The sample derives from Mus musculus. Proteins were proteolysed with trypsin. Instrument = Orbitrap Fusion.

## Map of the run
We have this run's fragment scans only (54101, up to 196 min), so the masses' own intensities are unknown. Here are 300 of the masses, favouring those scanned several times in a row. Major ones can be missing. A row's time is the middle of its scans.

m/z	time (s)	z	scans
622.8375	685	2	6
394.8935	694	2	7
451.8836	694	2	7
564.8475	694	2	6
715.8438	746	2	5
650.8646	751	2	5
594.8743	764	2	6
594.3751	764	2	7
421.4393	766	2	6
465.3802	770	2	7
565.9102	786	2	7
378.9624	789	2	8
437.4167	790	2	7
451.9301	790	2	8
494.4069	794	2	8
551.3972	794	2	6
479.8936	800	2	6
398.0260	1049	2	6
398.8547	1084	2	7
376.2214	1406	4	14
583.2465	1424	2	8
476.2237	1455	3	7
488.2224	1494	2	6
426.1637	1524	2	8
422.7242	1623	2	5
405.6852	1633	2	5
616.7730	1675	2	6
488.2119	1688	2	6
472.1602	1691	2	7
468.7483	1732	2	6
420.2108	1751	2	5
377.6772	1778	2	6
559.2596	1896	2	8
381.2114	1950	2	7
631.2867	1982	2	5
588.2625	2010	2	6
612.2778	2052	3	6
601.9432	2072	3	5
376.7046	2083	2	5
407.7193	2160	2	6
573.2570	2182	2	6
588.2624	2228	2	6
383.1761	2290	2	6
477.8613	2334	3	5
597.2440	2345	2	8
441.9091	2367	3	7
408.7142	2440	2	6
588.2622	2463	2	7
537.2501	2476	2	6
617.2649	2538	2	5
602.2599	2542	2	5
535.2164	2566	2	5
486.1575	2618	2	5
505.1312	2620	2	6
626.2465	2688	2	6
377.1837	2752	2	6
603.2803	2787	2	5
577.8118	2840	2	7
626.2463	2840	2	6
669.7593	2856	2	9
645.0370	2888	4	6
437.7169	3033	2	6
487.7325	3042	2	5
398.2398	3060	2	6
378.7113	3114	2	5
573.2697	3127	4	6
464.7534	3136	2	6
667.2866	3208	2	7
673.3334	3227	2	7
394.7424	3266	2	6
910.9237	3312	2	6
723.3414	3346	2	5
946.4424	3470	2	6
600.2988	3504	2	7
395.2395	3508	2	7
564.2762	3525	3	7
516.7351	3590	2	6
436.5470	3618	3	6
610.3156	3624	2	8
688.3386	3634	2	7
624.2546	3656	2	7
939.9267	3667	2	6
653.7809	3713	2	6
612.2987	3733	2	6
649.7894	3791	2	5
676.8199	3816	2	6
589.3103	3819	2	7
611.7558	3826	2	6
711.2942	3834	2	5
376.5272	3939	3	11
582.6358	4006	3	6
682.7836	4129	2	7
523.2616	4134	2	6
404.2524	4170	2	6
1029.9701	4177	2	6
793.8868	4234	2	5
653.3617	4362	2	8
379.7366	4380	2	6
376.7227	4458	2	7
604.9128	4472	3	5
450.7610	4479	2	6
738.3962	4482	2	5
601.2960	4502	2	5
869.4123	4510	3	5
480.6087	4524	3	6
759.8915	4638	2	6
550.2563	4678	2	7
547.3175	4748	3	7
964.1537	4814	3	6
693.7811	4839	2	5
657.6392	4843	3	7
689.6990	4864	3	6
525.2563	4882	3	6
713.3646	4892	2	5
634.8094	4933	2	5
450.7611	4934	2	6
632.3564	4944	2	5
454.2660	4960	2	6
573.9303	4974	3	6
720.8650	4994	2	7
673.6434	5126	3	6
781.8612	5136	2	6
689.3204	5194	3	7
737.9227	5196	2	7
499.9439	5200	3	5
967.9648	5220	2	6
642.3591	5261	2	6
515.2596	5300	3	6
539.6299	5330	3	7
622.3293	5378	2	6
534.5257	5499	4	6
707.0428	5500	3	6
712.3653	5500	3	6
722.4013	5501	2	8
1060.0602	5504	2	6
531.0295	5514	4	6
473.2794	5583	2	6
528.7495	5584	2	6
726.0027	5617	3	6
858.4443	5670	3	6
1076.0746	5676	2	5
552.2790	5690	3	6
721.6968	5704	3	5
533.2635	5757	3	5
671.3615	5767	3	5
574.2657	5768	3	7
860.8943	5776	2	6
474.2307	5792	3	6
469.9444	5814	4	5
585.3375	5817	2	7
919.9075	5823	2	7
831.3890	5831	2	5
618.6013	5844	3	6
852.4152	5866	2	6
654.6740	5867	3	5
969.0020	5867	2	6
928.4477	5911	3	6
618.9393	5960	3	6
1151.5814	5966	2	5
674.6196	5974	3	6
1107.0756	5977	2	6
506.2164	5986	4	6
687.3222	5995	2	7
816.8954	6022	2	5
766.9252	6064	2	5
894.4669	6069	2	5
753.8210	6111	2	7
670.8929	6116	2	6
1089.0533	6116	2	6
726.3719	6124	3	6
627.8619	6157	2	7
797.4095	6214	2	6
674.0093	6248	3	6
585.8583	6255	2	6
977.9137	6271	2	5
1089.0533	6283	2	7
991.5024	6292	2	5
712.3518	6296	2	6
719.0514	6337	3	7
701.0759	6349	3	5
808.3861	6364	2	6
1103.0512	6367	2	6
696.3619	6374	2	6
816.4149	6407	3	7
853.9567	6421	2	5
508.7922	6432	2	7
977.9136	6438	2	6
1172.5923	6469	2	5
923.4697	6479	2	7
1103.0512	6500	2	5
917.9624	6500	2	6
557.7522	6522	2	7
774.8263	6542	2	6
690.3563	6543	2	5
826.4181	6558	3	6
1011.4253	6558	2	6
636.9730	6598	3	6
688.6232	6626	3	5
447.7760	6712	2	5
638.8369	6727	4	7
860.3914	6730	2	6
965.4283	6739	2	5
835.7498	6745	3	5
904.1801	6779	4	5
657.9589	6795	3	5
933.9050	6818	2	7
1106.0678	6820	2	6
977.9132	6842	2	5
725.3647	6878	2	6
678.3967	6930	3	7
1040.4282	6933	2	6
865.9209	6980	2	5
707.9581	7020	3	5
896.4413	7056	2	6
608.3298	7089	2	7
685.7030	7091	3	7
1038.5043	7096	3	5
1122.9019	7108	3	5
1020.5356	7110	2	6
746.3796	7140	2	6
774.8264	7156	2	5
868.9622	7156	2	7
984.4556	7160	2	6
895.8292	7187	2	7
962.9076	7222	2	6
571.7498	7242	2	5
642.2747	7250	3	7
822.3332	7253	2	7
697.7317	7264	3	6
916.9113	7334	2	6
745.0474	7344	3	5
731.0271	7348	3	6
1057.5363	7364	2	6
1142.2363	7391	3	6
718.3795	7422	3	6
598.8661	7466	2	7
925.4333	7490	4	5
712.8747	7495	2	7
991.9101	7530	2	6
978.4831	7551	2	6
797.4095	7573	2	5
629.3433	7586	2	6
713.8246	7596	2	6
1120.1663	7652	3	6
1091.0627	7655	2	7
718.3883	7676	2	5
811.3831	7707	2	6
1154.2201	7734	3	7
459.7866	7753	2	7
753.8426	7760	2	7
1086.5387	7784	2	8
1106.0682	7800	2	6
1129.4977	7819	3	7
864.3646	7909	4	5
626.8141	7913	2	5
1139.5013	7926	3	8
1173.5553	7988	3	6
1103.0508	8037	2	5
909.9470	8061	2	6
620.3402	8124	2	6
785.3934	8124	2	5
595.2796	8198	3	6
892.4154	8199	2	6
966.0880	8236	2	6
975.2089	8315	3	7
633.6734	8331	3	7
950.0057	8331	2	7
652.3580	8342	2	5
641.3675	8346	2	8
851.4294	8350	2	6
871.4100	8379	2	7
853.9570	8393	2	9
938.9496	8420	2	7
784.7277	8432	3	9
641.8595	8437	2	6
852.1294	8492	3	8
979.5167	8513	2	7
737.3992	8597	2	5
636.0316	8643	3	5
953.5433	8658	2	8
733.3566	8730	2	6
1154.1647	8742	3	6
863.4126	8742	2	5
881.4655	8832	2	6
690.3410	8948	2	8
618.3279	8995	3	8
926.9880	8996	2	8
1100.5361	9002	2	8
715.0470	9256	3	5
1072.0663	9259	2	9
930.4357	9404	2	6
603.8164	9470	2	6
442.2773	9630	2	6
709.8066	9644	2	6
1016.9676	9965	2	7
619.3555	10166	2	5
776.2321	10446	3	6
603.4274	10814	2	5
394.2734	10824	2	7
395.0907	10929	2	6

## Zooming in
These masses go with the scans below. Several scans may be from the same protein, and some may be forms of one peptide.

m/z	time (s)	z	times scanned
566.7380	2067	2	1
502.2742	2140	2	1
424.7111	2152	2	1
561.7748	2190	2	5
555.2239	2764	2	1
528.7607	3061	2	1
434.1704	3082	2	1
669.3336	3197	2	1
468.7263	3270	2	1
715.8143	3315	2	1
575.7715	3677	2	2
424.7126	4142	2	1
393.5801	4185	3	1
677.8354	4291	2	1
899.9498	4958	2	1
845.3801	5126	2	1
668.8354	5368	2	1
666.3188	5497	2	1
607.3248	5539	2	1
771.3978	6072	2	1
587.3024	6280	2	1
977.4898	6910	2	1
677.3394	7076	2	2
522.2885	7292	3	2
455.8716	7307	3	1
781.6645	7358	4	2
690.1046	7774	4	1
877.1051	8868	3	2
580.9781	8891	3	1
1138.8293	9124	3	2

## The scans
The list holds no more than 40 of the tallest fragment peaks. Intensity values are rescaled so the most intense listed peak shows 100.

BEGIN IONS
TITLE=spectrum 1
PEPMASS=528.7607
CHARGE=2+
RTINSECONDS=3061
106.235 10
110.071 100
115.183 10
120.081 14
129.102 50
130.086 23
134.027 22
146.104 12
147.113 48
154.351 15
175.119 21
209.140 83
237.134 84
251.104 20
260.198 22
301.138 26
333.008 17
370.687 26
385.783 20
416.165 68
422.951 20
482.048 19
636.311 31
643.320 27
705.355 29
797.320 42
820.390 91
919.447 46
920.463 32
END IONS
Marked peaks: y1 147.113, y2 260.198, y6 705.355, y7 820.390, y8 919.447, b2 237.134, b6 636.311, b7 797.320, y1-H2O 129.102, y1-NH3 130.086, a2 209.140, immonium H 110.071
Top hit: HVDGNLC(cm)IK (confidence 99%)

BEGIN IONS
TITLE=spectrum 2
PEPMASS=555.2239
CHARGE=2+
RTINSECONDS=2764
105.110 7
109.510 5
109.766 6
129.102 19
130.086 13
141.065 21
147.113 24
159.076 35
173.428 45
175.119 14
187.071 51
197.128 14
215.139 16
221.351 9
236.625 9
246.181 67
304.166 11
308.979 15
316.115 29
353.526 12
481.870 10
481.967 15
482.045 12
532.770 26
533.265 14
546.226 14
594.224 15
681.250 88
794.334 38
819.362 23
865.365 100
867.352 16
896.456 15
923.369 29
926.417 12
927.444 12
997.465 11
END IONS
Marked peaks: y1 175.119, y2 304.166, y4 594.224, y5 681.250, y6 794.334, y7 923.369, b2 187.071, b3 316.115, a2 159.076, prec-H2O^2+ 546.226
Top hit: GEELSC(cm)EER (confidence 99%)

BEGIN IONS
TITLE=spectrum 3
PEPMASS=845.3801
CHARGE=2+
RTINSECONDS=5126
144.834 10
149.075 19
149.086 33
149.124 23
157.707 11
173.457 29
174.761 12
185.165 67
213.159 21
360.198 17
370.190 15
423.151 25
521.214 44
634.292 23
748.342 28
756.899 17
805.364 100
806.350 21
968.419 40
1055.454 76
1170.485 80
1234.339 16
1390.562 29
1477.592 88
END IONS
Marked peaks: y3 360.198, y4 521.214, y5 634.292, y6 748.342, y7 805.364, y8 968.419, y9 1055.454, y10 1170.485, y12 1390.562, y13 1477.592, b2 213.159, a2 185.165, internal-SGYD 423.151
Top hit: LVSGYDSYGNIC(cm)GQR (confidence 99%)

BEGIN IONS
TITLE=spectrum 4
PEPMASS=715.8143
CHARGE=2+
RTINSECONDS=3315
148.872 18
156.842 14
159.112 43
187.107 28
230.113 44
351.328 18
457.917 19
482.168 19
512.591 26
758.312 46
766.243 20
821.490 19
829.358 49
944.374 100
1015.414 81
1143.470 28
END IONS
Marked peaks: y6 758.312, y7 829.358, y8 944.374, y9 1015.414, y10 1143.470, b2 187.107, a2 159.112, internal-TQ 230.113
Top hit: SVTQADAGTYTC(cm)R (confidence 99%)

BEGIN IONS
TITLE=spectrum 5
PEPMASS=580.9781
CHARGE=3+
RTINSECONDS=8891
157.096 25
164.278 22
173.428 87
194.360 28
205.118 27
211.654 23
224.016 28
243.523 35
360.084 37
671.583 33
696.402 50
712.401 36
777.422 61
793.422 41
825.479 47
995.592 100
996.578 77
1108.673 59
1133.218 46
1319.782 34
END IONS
Marked peaks: y6 712.401, y7 825.479, y9 995.592, y10 1108.673, b2 157.096
Top hit: GVC(cm)DTVLGLLDSHLIK (confidence 90%)

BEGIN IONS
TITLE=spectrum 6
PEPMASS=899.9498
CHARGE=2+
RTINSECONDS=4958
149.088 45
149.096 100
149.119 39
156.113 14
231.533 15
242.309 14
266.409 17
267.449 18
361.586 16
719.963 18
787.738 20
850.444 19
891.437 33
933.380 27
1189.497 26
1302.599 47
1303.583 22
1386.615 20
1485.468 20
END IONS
Marked peaks: none
Top hit: unidentified

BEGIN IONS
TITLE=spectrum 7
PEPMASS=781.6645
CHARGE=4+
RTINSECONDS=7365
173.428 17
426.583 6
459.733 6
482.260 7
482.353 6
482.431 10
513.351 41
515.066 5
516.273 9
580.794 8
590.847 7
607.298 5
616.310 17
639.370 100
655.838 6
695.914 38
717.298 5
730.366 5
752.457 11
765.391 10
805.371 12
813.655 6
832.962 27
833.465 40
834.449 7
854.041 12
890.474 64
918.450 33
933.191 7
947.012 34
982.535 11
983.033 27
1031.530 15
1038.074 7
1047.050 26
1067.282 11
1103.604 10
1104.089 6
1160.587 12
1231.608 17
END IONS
Marked peaks: y4 513.351, y10^2+ 590.847, y11^2+ 639.370, y11^3+ 426.583, y12^2+ 695.914, y13^2+ 752.457, y14^2+ 832.962, y15^2+ 890.474, y16^2+ 947.012, y17^2+ 982.535, y18^2+ 1047.050, y19^2+ 1103.604, b9 805.371, b10 918.450, b10^2+ 459.733, b11 1031.530, b11^2+ 516.273, b12 1160.587, b12^2+ 580.794, b13 1231.608, b13^2+ 616.310, b15^2+ 730.366, b13-H2O^2+ 607.298, y14^2+ isotope 833.465
Top hit: KDGSASGTTLLEALDC(cm)ILPPTRPTDKPLR (confidence 90%)

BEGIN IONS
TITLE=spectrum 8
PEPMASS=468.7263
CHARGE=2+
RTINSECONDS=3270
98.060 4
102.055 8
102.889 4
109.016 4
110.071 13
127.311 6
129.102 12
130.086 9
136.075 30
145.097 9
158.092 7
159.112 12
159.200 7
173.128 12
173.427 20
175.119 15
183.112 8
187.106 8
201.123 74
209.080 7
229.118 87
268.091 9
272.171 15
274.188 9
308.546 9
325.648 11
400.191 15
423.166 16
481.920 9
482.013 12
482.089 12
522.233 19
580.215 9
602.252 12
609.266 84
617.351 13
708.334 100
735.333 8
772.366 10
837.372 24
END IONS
Marked peaks: y1 175.119, y3 423.166, y4 522.233, y5 609.266, y6 708.334, y7 837.372, b2 229.118, y1-NH3 158.092, a2 201.123, internal-VS-CO 159.112, internal-VS 187.106, immonium E 102.055
Top hit: VEVSVSC(cm)R (confidence 99%)

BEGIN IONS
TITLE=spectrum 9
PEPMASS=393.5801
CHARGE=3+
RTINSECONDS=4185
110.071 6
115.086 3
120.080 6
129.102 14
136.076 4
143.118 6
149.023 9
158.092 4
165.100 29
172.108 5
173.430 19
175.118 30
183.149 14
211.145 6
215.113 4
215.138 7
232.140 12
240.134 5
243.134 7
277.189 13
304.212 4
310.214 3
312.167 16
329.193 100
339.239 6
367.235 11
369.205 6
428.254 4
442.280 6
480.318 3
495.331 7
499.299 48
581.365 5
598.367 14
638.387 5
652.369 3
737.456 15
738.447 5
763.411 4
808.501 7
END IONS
Marked peaks: y1 175.118, y2 232.140, y3 329.193, y3^2+ 165.100, y4 442.280, y5 499.299, y6 598.367, y8 808.501, b2 243.134, b5 581.365, b7 737.456, y1-NH3 158.092, y2-NH3 215.113, y3-NH3 312.167, a2 215.138, internal-PI-CO 183.149, internal-PI 211.145, internal-PIV 310.214, internal-KPI 339.239, internal-PIVG 367.235, internal-PIVGI 480.318
Top hit: LEKPIVGIPGR (confidence 99%)

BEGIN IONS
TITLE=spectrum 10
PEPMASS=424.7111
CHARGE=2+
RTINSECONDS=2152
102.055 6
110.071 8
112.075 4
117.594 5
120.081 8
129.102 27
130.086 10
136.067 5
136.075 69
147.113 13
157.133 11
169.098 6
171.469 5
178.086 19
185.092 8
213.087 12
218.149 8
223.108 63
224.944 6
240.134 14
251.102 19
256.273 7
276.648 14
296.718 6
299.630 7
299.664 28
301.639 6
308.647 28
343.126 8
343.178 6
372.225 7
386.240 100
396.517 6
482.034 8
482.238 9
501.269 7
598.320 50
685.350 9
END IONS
Marked peaks: y1 147.113, y2 218.149, y4 386.240, y5 501.269, y6 598.320, y6^2+ 299.664, y7 685.350, y7^2+ 343.178, b2 251.102, y1-H2O 129.102, y1-NH3 130.086, a2 223.108, internal-PA 169.098, internal-SP 185.092, internal-PD 213.087, internal-PAA 240.134, immonium Y 136.075
Top hit: YSPDPAAK (confidence 99%)

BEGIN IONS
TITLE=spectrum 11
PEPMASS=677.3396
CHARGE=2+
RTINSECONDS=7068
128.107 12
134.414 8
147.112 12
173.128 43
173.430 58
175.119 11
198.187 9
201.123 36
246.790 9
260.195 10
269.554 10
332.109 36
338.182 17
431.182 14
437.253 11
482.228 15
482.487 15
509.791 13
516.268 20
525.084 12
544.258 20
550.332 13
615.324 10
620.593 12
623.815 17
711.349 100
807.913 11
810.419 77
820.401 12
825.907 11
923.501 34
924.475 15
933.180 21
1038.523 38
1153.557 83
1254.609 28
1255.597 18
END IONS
Marked peaks: y1 175.119, y2 338.182, y3 437.253, y4 550.332, y5 711.349, y6 810.419, y7 923.501, y8 1038.523, y9 1153.557, y10 1254.609, b2 201.123, b4 431.182, b5 544.258, a2 173.128, a5 516.268, internal-TDD 332.109
Top hit: VTDDLVC(cm)LVYR (confidence 99%)

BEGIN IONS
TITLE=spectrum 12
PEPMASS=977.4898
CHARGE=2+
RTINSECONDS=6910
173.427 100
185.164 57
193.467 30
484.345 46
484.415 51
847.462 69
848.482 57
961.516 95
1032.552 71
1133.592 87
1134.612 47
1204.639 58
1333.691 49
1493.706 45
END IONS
Marked peaks: y7 847.462, y8 961.516, y9 1032.552, y10 1133.592, y11 1204.639, y13 1493.706, a2 185.164
Top hit: VIFTC(cm)QATANPEILGYR (confidence 90%)

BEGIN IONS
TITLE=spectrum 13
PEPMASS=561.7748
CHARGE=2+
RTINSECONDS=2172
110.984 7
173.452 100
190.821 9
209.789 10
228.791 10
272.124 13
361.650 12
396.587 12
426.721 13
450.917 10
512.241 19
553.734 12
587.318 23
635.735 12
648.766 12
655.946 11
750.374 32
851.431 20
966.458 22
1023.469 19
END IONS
Marked peaks: y7 851.431, y8 966.458, y9 1023.469, y9^2+ 512.241, b3 272.124
Top hit: VGDEADFTLR (confidence 90%)

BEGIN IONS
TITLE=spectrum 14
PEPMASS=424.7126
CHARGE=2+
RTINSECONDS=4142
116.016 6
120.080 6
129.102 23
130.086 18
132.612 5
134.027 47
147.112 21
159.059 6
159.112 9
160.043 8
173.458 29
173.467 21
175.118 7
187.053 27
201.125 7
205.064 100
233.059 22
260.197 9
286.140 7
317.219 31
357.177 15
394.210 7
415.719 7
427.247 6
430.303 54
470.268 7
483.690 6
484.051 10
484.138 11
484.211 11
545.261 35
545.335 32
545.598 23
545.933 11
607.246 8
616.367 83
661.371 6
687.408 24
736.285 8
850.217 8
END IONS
Marked peaks: y1 147.112, y2 260.197, y3 317.219, y4 430.303, y5 545.335, y6 616.367, y7 687.408, b2 233.059, y1-H2O 129.102, y1-NH3 130.086, a1 134.027, a2 205.064, internal-DLG 286.140, internal-ADLG 357.177
Top hit: C(cm)AADLGLK (confidence 99%)

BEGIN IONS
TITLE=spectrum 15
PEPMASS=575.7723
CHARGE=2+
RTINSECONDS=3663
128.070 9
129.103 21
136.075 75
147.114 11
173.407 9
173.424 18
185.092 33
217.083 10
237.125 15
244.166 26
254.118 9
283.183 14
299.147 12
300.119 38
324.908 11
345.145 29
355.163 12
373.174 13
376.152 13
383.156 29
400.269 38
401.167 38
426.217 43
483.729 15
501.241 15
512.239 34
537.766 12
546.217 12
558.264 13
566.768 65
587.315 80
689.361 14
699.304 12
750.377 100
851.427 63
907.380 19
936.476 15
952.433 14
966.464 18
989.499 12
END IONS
Marked peaks: none
Top hit: no confident match

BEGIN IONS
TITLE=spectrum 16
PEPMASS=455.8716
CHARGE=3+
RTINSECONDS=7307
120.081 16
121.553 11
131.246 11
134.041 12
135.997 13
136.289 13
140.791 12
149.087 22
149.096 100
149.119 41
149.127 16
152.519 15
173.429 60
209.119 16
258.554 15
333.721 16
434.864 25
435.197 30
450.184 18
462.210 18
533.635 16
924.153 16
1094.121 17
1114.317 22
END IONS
Marked peaks: none
Top hit: no reliable match

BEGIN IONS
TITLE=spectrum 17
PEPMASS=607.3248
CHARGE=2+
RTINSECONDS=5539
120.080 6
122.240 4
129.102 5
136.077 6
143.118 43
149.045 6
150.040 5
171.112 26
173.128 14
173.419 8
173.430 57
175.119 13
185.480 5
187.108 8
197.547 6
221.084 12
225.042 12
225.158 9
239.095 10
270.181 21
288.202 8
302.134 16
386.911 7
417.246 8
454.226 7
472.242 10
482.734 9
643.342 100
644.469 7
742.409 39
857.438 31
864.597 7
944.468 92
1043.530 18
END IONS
Marked peaks: y1 175.119, y2 288.202, y3 417.246, y5 643.342, y6 742.409, y7 857.438, y8 944.468, y9 1043.530, b2 171.112, b3 270.181, b5 472.242, b5-H2O 454.226, a2 143.118, internal-VS 187.108, internal-VSD 302.134
Top hit: GLVSDVPEELR (confidence 99%)

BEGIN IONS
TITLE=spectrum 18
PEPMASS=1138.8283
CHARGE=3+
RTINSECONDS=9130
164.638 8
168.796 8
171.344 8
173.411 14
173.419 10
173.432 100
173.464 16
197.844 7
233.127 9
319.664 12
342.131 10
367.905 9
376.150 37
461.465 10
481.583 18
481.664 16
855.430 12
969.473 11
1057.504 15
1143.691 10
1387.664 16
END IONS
Marked peaks: none
Top hit: unidentified

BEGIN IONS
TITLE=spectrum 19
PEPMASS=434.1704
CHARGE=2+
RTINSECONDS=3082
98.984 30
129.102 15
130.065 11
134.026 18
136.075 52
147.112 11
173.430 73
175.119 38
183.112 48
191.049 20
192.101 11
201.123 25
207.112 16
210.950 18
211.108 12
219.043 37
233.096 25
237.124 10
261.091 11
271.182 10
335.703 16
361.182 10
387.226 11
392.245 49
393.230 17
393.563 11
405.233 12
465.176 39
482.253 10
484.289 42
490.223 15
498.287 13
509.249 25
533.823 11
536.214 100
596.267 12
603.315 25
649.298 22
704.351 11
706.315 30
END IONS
Marked peaks: y1 175.119, y3 465.176, y4 536.214, y5 649.298, y6 706.315, b2 219.043, a1 134.026, a2 191.049
Top hit: C(cm)GLAC(cm)ER (confidence 95%)

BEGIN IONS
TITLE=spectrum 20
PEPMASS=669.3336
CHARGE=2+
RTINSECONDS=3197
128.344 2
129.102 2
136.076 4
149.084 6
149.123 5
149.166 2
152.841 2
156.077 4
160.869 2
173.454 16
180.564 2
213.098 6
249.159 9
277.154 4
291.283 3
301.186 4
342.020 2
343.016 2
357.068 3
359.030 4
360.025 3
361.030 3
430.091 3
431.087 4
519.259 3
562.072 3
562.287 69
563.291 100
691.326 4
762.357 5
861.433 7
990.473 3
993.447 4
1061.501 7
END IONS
Marked peaks: y6 691.326, y7 762.357, y8 861.433, y9 990.473, y10 1061.501, b2 277.154, y1-H2O 129.102, a2 249.159, immonium Y 136.076
Top hit: YLAEVATGDDK(fo)K (confidence 45%); else YLAEVAT(fo)GDDKK (confidence 40%); else YLAEVATGDDKK(fo) (confidence 5%)
Same sequence; the site is what is uncertain.

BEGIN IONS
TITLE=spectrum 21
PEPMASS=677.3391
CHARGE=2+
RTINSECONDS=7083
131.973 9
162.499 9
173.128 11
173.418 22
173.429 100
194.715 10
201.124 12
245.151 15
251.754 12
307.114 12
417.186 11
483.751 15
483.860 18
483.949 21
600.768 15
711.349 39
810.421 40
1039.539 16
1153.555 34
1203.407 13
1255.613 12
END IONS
The same precursor as scan 11 and at about the same time. Recurring here: that scan's b2, y5, y6 and y9.
Marked peaks: y5 711.349, y6 810.421, y9 1153.555, b2 201.124, a2 173.128
Top hit: VTDDLVC(cm)LVYR (confidence 90%)

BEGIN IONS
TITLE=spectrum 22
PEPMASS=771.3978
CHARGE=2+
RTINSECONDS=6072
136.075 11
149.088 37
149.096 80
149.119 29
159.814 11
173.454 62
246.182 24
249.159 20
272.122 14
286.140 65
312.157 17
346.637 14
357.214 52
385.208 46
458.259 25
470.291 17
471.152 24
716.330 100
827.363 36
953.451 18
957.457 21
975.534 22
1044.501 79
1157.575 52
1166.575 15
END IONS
Marked peaks: y2 246.182, y4 458.259, y6 716.330, y8 957.457, y9 1044.501, y10 1157.575, b3 286.140, b4 385.208, y7-NH3 827.363, a4 357.214, internal-GDV 272.122, internal-PDV 312.157, internal-PC(cm)PD 471.152
Top hit: LGDVISIQPC(cm)PDVK (confidence 99%)

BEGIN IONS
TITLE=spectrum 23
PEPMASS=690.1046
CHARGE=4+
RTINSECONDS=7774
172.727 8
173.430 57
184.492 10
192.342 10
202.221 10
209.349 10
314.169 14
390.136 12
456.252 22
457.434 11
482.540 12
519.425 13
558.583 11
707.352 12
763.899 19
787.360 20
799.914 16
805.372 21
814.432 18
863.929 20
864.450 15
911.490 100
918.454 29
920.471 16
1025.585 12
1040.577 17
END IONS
Against scan 7, this peptide measures about 366.24 Da lighter. Shared peaks include scan 7's b9 and b10. Shifted by that mass, divided by the ion's charge: scan 7's y11^2+ to 456.252 (y8^2+ here), y15^2+ to 707.352 (y12^2+ here), y16^2+ to 763.899 (y13^2+ here), y18^2+ to 863.929 (y15^2+ here), y19^2+ to 920.471 (y16^2+ here).
Marked peaks: y7 814.432, y8 911.490, y8^2+ 456.252, y12^2+ 707.352, y13^2+ 763.899, y15^2+ 863.929, y16^2+ 920.471, b9 805.372, b10 918.454, b9-H2O 787.360, internal-LEA 314.169
Top hit: KDGSASGTTLLEALDC(cm)ILPPTRPTDK (confidence 90%)

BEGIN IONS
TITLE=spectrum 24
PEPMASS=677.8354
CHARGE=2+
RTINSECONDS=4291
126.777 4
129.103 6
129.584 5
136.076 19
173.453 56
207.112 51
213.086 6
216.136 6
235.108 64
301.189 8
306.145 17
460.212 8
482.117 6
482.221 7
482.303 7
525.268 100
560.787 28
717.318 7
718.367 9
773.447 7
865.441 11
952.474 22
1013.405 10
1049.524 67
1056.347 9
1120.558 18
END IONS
Marked peaks: y6 718.367, y7 865.441, y8 952.474, y9 1049.524, y9^2+ 525.268, y10 1120.558, y10^2+ 560.787, b2 235.108, b3 306.145, y1-H2O 129.103, y2-H2O 216.136, a2 207.112, internal-PSFQQE 717.318, immonium Y 136.076
Top hit: AYAPSFQQEVSK (confidence 90%)

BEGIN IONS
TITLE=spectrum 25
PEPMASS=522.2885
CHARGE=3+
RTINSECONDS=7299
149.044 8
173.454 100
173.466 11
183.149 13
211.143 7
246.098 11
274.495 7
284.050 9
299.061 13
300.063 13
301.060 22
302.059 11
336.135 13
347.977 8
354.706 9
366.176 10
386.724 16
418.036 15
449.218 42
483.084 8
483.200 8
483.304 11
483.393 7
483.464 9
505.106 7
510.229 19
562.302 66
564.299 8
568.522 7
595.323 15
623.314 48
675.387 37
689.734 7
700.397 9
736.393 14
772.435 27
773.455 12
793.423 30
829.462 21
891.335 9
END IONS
Marked peaks: y2 336.135, y3 449.218, y4 562.302, y5 675.387, y6 772.435, y6^2+ 386.724, y7 829.462, b3 366.176, b5 510.229, b6 623.314, b7 736.393, b8 793.423, a6 595.323, internal-PL-CO 183.149, internal-PL 211.143
Top hit: DIHSGLIGPLLIC(cm)R (confidence 99%)

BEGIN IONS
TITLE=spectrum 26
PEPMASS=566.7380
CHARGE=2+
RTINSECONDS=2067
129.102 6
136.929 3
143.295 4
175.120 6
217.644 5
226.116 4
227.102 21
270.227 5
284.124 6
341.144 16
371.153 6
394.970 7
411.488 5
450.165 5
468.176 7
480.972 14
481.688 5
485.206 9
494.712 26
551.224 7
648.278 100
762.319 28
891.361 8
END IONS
Marked peaks: y1 175.120, y5 551.224, y6 648.278, y7 762.319, y8 891.361, y9^2+ 494.712, b4 371.153, b5 485.206, b5-NH3 468.176, internal-PE 227.102, internal-GPE 284.124, internal-PEN 341.144
Top hit: SGPENPGSAC(cm)R (confidence 99%)

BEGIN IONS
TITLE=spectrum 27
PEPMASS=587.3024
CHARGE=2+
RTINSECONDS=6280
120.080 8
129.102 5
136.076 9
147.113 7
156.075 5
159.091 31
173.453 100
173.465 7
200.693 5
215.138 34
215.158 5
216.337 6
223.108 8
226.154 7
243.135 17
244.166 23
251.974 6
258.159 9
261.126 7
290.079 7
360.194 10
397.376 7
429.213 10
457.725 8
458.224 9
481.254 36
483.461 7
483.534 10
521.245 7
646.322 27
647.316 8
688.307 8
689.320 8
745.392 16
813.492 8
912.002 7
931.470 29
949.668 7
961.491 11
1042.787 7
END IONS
Marked peaks: y1 147.113, y2 244.166, y5 646.322, y6 745.392, y7 931.470, b2 243.135, b3 429.213, y1-H2O 129.102, y2-H2O 226.154, y7-NH3^2+ 457.725, a2 215.138, immonium W 159.091
Top hit: LEWVC(cm)QIPK (confidence 99%)

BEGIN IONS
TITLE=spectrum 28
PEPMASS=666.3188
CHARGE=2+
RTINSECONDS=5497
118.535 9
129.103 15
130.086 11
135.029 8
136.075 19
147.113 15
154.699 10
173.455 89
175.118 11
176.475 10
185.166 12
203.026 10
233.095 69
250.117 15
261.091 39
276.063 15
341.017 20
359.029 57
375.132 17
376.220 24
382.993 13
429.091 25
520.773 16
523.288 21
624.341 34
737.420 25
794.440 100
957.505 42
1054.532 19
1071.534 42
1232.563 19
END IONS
Marked peaks: y1 147.113, y3 376.220, y4 523.288, y5 624.341, y6 737.420, y7 794.440, y8 957.505, y10 1232.563, b2 261.091, b3 375.132, y1-H2O 129.103, y1-NH3 130.086, y9-NH3 1054.532, a2 233.095, internal-C(cm)N 276.063, immonium Y 136.075
Top hit: VC(cm)NYGLTFTQK (confidence 99%)

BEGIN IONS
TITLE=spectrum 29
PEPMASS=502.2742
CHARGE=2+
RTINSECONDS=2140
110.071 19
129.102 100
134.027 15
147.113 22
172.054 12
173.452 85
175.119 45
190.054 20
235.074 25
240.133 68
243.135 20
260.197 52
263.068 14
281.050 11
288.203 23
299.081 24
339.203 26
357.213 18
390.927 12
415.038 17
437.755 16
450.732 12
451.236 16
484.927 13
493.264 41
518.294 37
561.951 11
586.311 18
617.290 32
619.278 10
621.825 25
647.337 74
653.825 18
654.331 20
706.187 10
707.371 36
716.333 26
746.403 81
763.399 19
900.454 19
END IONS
Marked peaks: y1 175.119, y2 288.203, y4 518.294, y5 647.337, y6 746.403, y7^2+ 437.755, b3 357.213, b2-H2O 240.133, b3-H2O 339.203, prec-H2O^2+ 493.264
Top hit: EKVETELR (confidence 99%)

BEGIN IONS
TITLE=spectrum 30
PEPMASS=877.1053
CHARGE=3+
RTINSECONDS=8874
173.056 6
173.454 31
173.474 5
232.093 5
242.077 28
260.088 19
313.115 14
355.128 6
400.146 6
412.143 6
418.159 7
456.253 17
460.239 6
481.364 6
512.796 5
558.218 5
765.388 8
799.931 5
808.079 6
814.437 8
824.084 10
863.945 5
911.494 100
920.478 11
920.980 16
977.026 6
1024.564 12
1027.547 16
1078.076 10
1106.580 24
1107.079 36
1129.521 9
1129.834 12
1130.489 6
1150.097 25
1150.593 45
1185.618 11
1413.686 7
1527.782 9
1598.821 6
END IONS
Against scan 23, this peptide measures about 128.10 Da lighter. Recurring here: scan 23's y7, y8, y8^2+, y15^2+ and y16^2+.
Marked peaks: y4 460.239, y7 814.437, y8 911.494, y8^2+ 456.253, y9 1024.564, y9^2+ 512.796, y12 1413.686, y15^2+ 863.945, y16^2+ 920.478, y17^2+ 977.026, y18^2+ 1027.547, y19^2+ 1078.076, y20^2+ 1106.580, y21^2+ 1150.097, y22^2+ 1185.618, b2 173.056, b3 260.088, b5 418.159, b3-H2O 242.077, b4-H2O 313.115, b5-H2O 400.146, b7-H2O 558.218, a3 232.093, y16^2+ isotope 920.980, y20^2+ isotope 1107.079, y21^2+ isotope 1150.593
Top hit: DGSASGTTLLEALDC(cm)ILPPTRPTDK (confidence 99%)

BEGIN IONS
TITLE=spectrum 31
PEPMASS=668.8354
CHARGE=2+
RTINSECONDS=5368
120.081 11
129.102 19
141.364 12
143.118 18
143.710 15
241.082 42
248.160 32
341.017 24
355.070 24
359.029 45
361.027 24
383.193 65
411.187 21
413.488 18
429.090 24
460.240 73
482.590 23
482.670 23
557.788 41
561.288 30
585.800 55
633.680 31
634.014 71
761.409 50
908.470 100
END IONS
Marked peaks: y2 248.160, y4 460.240, y5 561.288, y7 761.409, y8 908.470, y1-H2O 129.102, b2-H2O 241.082, b4-H2O 411.187, immonium F 120.081
Top hit: EEGIFTVTPDTK (confidence 90%)

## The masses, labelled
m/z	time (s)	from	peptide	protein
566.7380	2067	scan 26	SGPENPGSAC(cm)R	F5
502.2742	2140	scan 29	EKVETELR	Sfn
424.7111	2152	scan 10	YSPDPAAK	Ly75
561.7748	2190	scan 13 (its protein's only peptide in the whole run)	VGDEADFTLR	Capn12 (rests on one peptide)
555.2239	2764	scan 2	GEELSC(cm)EER	Sfn
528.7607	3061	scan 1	HVDGNLC(cm)IK	Srp9
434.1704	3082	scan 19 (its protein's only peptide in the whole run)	C(cm)GLAC(cm)ER	Perp (rests on one peptide)
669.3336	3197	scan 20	YLAEVATGDDK(fo)K (site uncertain)	Sfn
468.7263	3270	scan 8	VEVSVSC(cm)R	Cpne8
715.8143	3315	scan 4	SVTQADAGTYTC(cm)R	Kirrel1
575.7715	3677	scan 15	unknown	-
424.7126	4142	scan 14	C(cm)AADLGLK	Hint1
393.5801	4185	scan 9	LEKPIVGIPGR	Cpne8
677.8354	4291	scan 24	AYAPSFQQEVSK	Cdcp1
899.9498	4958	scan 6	unknown	-
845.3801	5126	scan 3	LVSGYDSYGNIC(cm)GQR	Slc44a1
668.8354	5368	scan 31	EEGIFTVTPDTK	Cdcp1
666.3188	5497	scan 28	VC(cm)NYGLTFTQK	Vdac3
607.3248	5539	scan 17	GLVSDVPEELR	Prom2
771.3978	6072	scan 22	LGDVISIQPC(cm)PDVK	Vcp
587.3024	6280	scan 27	LEWVC(cm)QIPK	Ly75
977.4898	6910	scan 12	VIFTC(cm)QATANPEILGYR	Kirrel1
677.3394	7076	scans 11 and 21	VTDDLVC(cm)LVYR	Srp9
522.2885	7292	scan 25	DIHSGLIGPLLIC(cm)R	F5
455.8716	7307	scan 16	unknown	-
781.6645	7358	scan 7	KDGSASGTTLLEALDC(cm)ILPPTRPTDKPLR	Eef1a1
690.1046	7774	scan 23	KDGSASGTTLLEALDC(cm)ILPPTRPTDK	Eef1a1
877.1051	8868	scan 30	DGSASGTTLLEALDC(cm)ILPPTRPTDK	Eef1a1
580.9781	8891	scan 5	GVC(cm)DTVLGLLDSHLIK	Sfn
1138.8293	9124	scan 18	unknown	-

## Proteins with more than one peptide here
- Scans 1, 11 and 21: 2 peptides of Signal recognition particle 9 kDa protein (Srp9, P49962). These scans cover residues 33-52 of its 86 residues.
- Scans 2, 5, 20 and 29: 4 peptides of 14-3-3 protein sigma (Sfn, O70456). These scans cover residues 33-41, 86-109 and 130-141 of its 248 residues.
- Scans 4 and 12: 2 peptides of Kin of IRRE-like protein 1 (Kirrel1, Q80W68). These scans cover residues 272-288 and 392-404 of its 789 residues.
- Scans 7, 23 and 30: 3 peptides of Elongation factor 1-alpha 1 (Eef1a1, P10126). These scans cover residues 219-247 of its 462 residues.
- Scans 8 and 9: 2 peptides of Copine-8 (Cpne8, Q9DC53). These scans cover residues 39-46 and 144-154 of its 577 residues.
- Scans 10 and 27: 2 peptides of Lymphocyte antigen 75 (Ly75, Q60767). These scans cover residues 786-794 and 942-949 of its 1723 residues.
- Scans 24 and 31: 2 peptides of CUB domain-containing protein 1 (Cdcp1, Q5U462). These scans cover residues 519-530 and 543-554 of its 833 residues.
- Scans 25 and 26: 2 peptides of Coagulation factor V (F5, O88783). These scans cover residues 1676-1686 and 1699-1712 of its 2183 residues.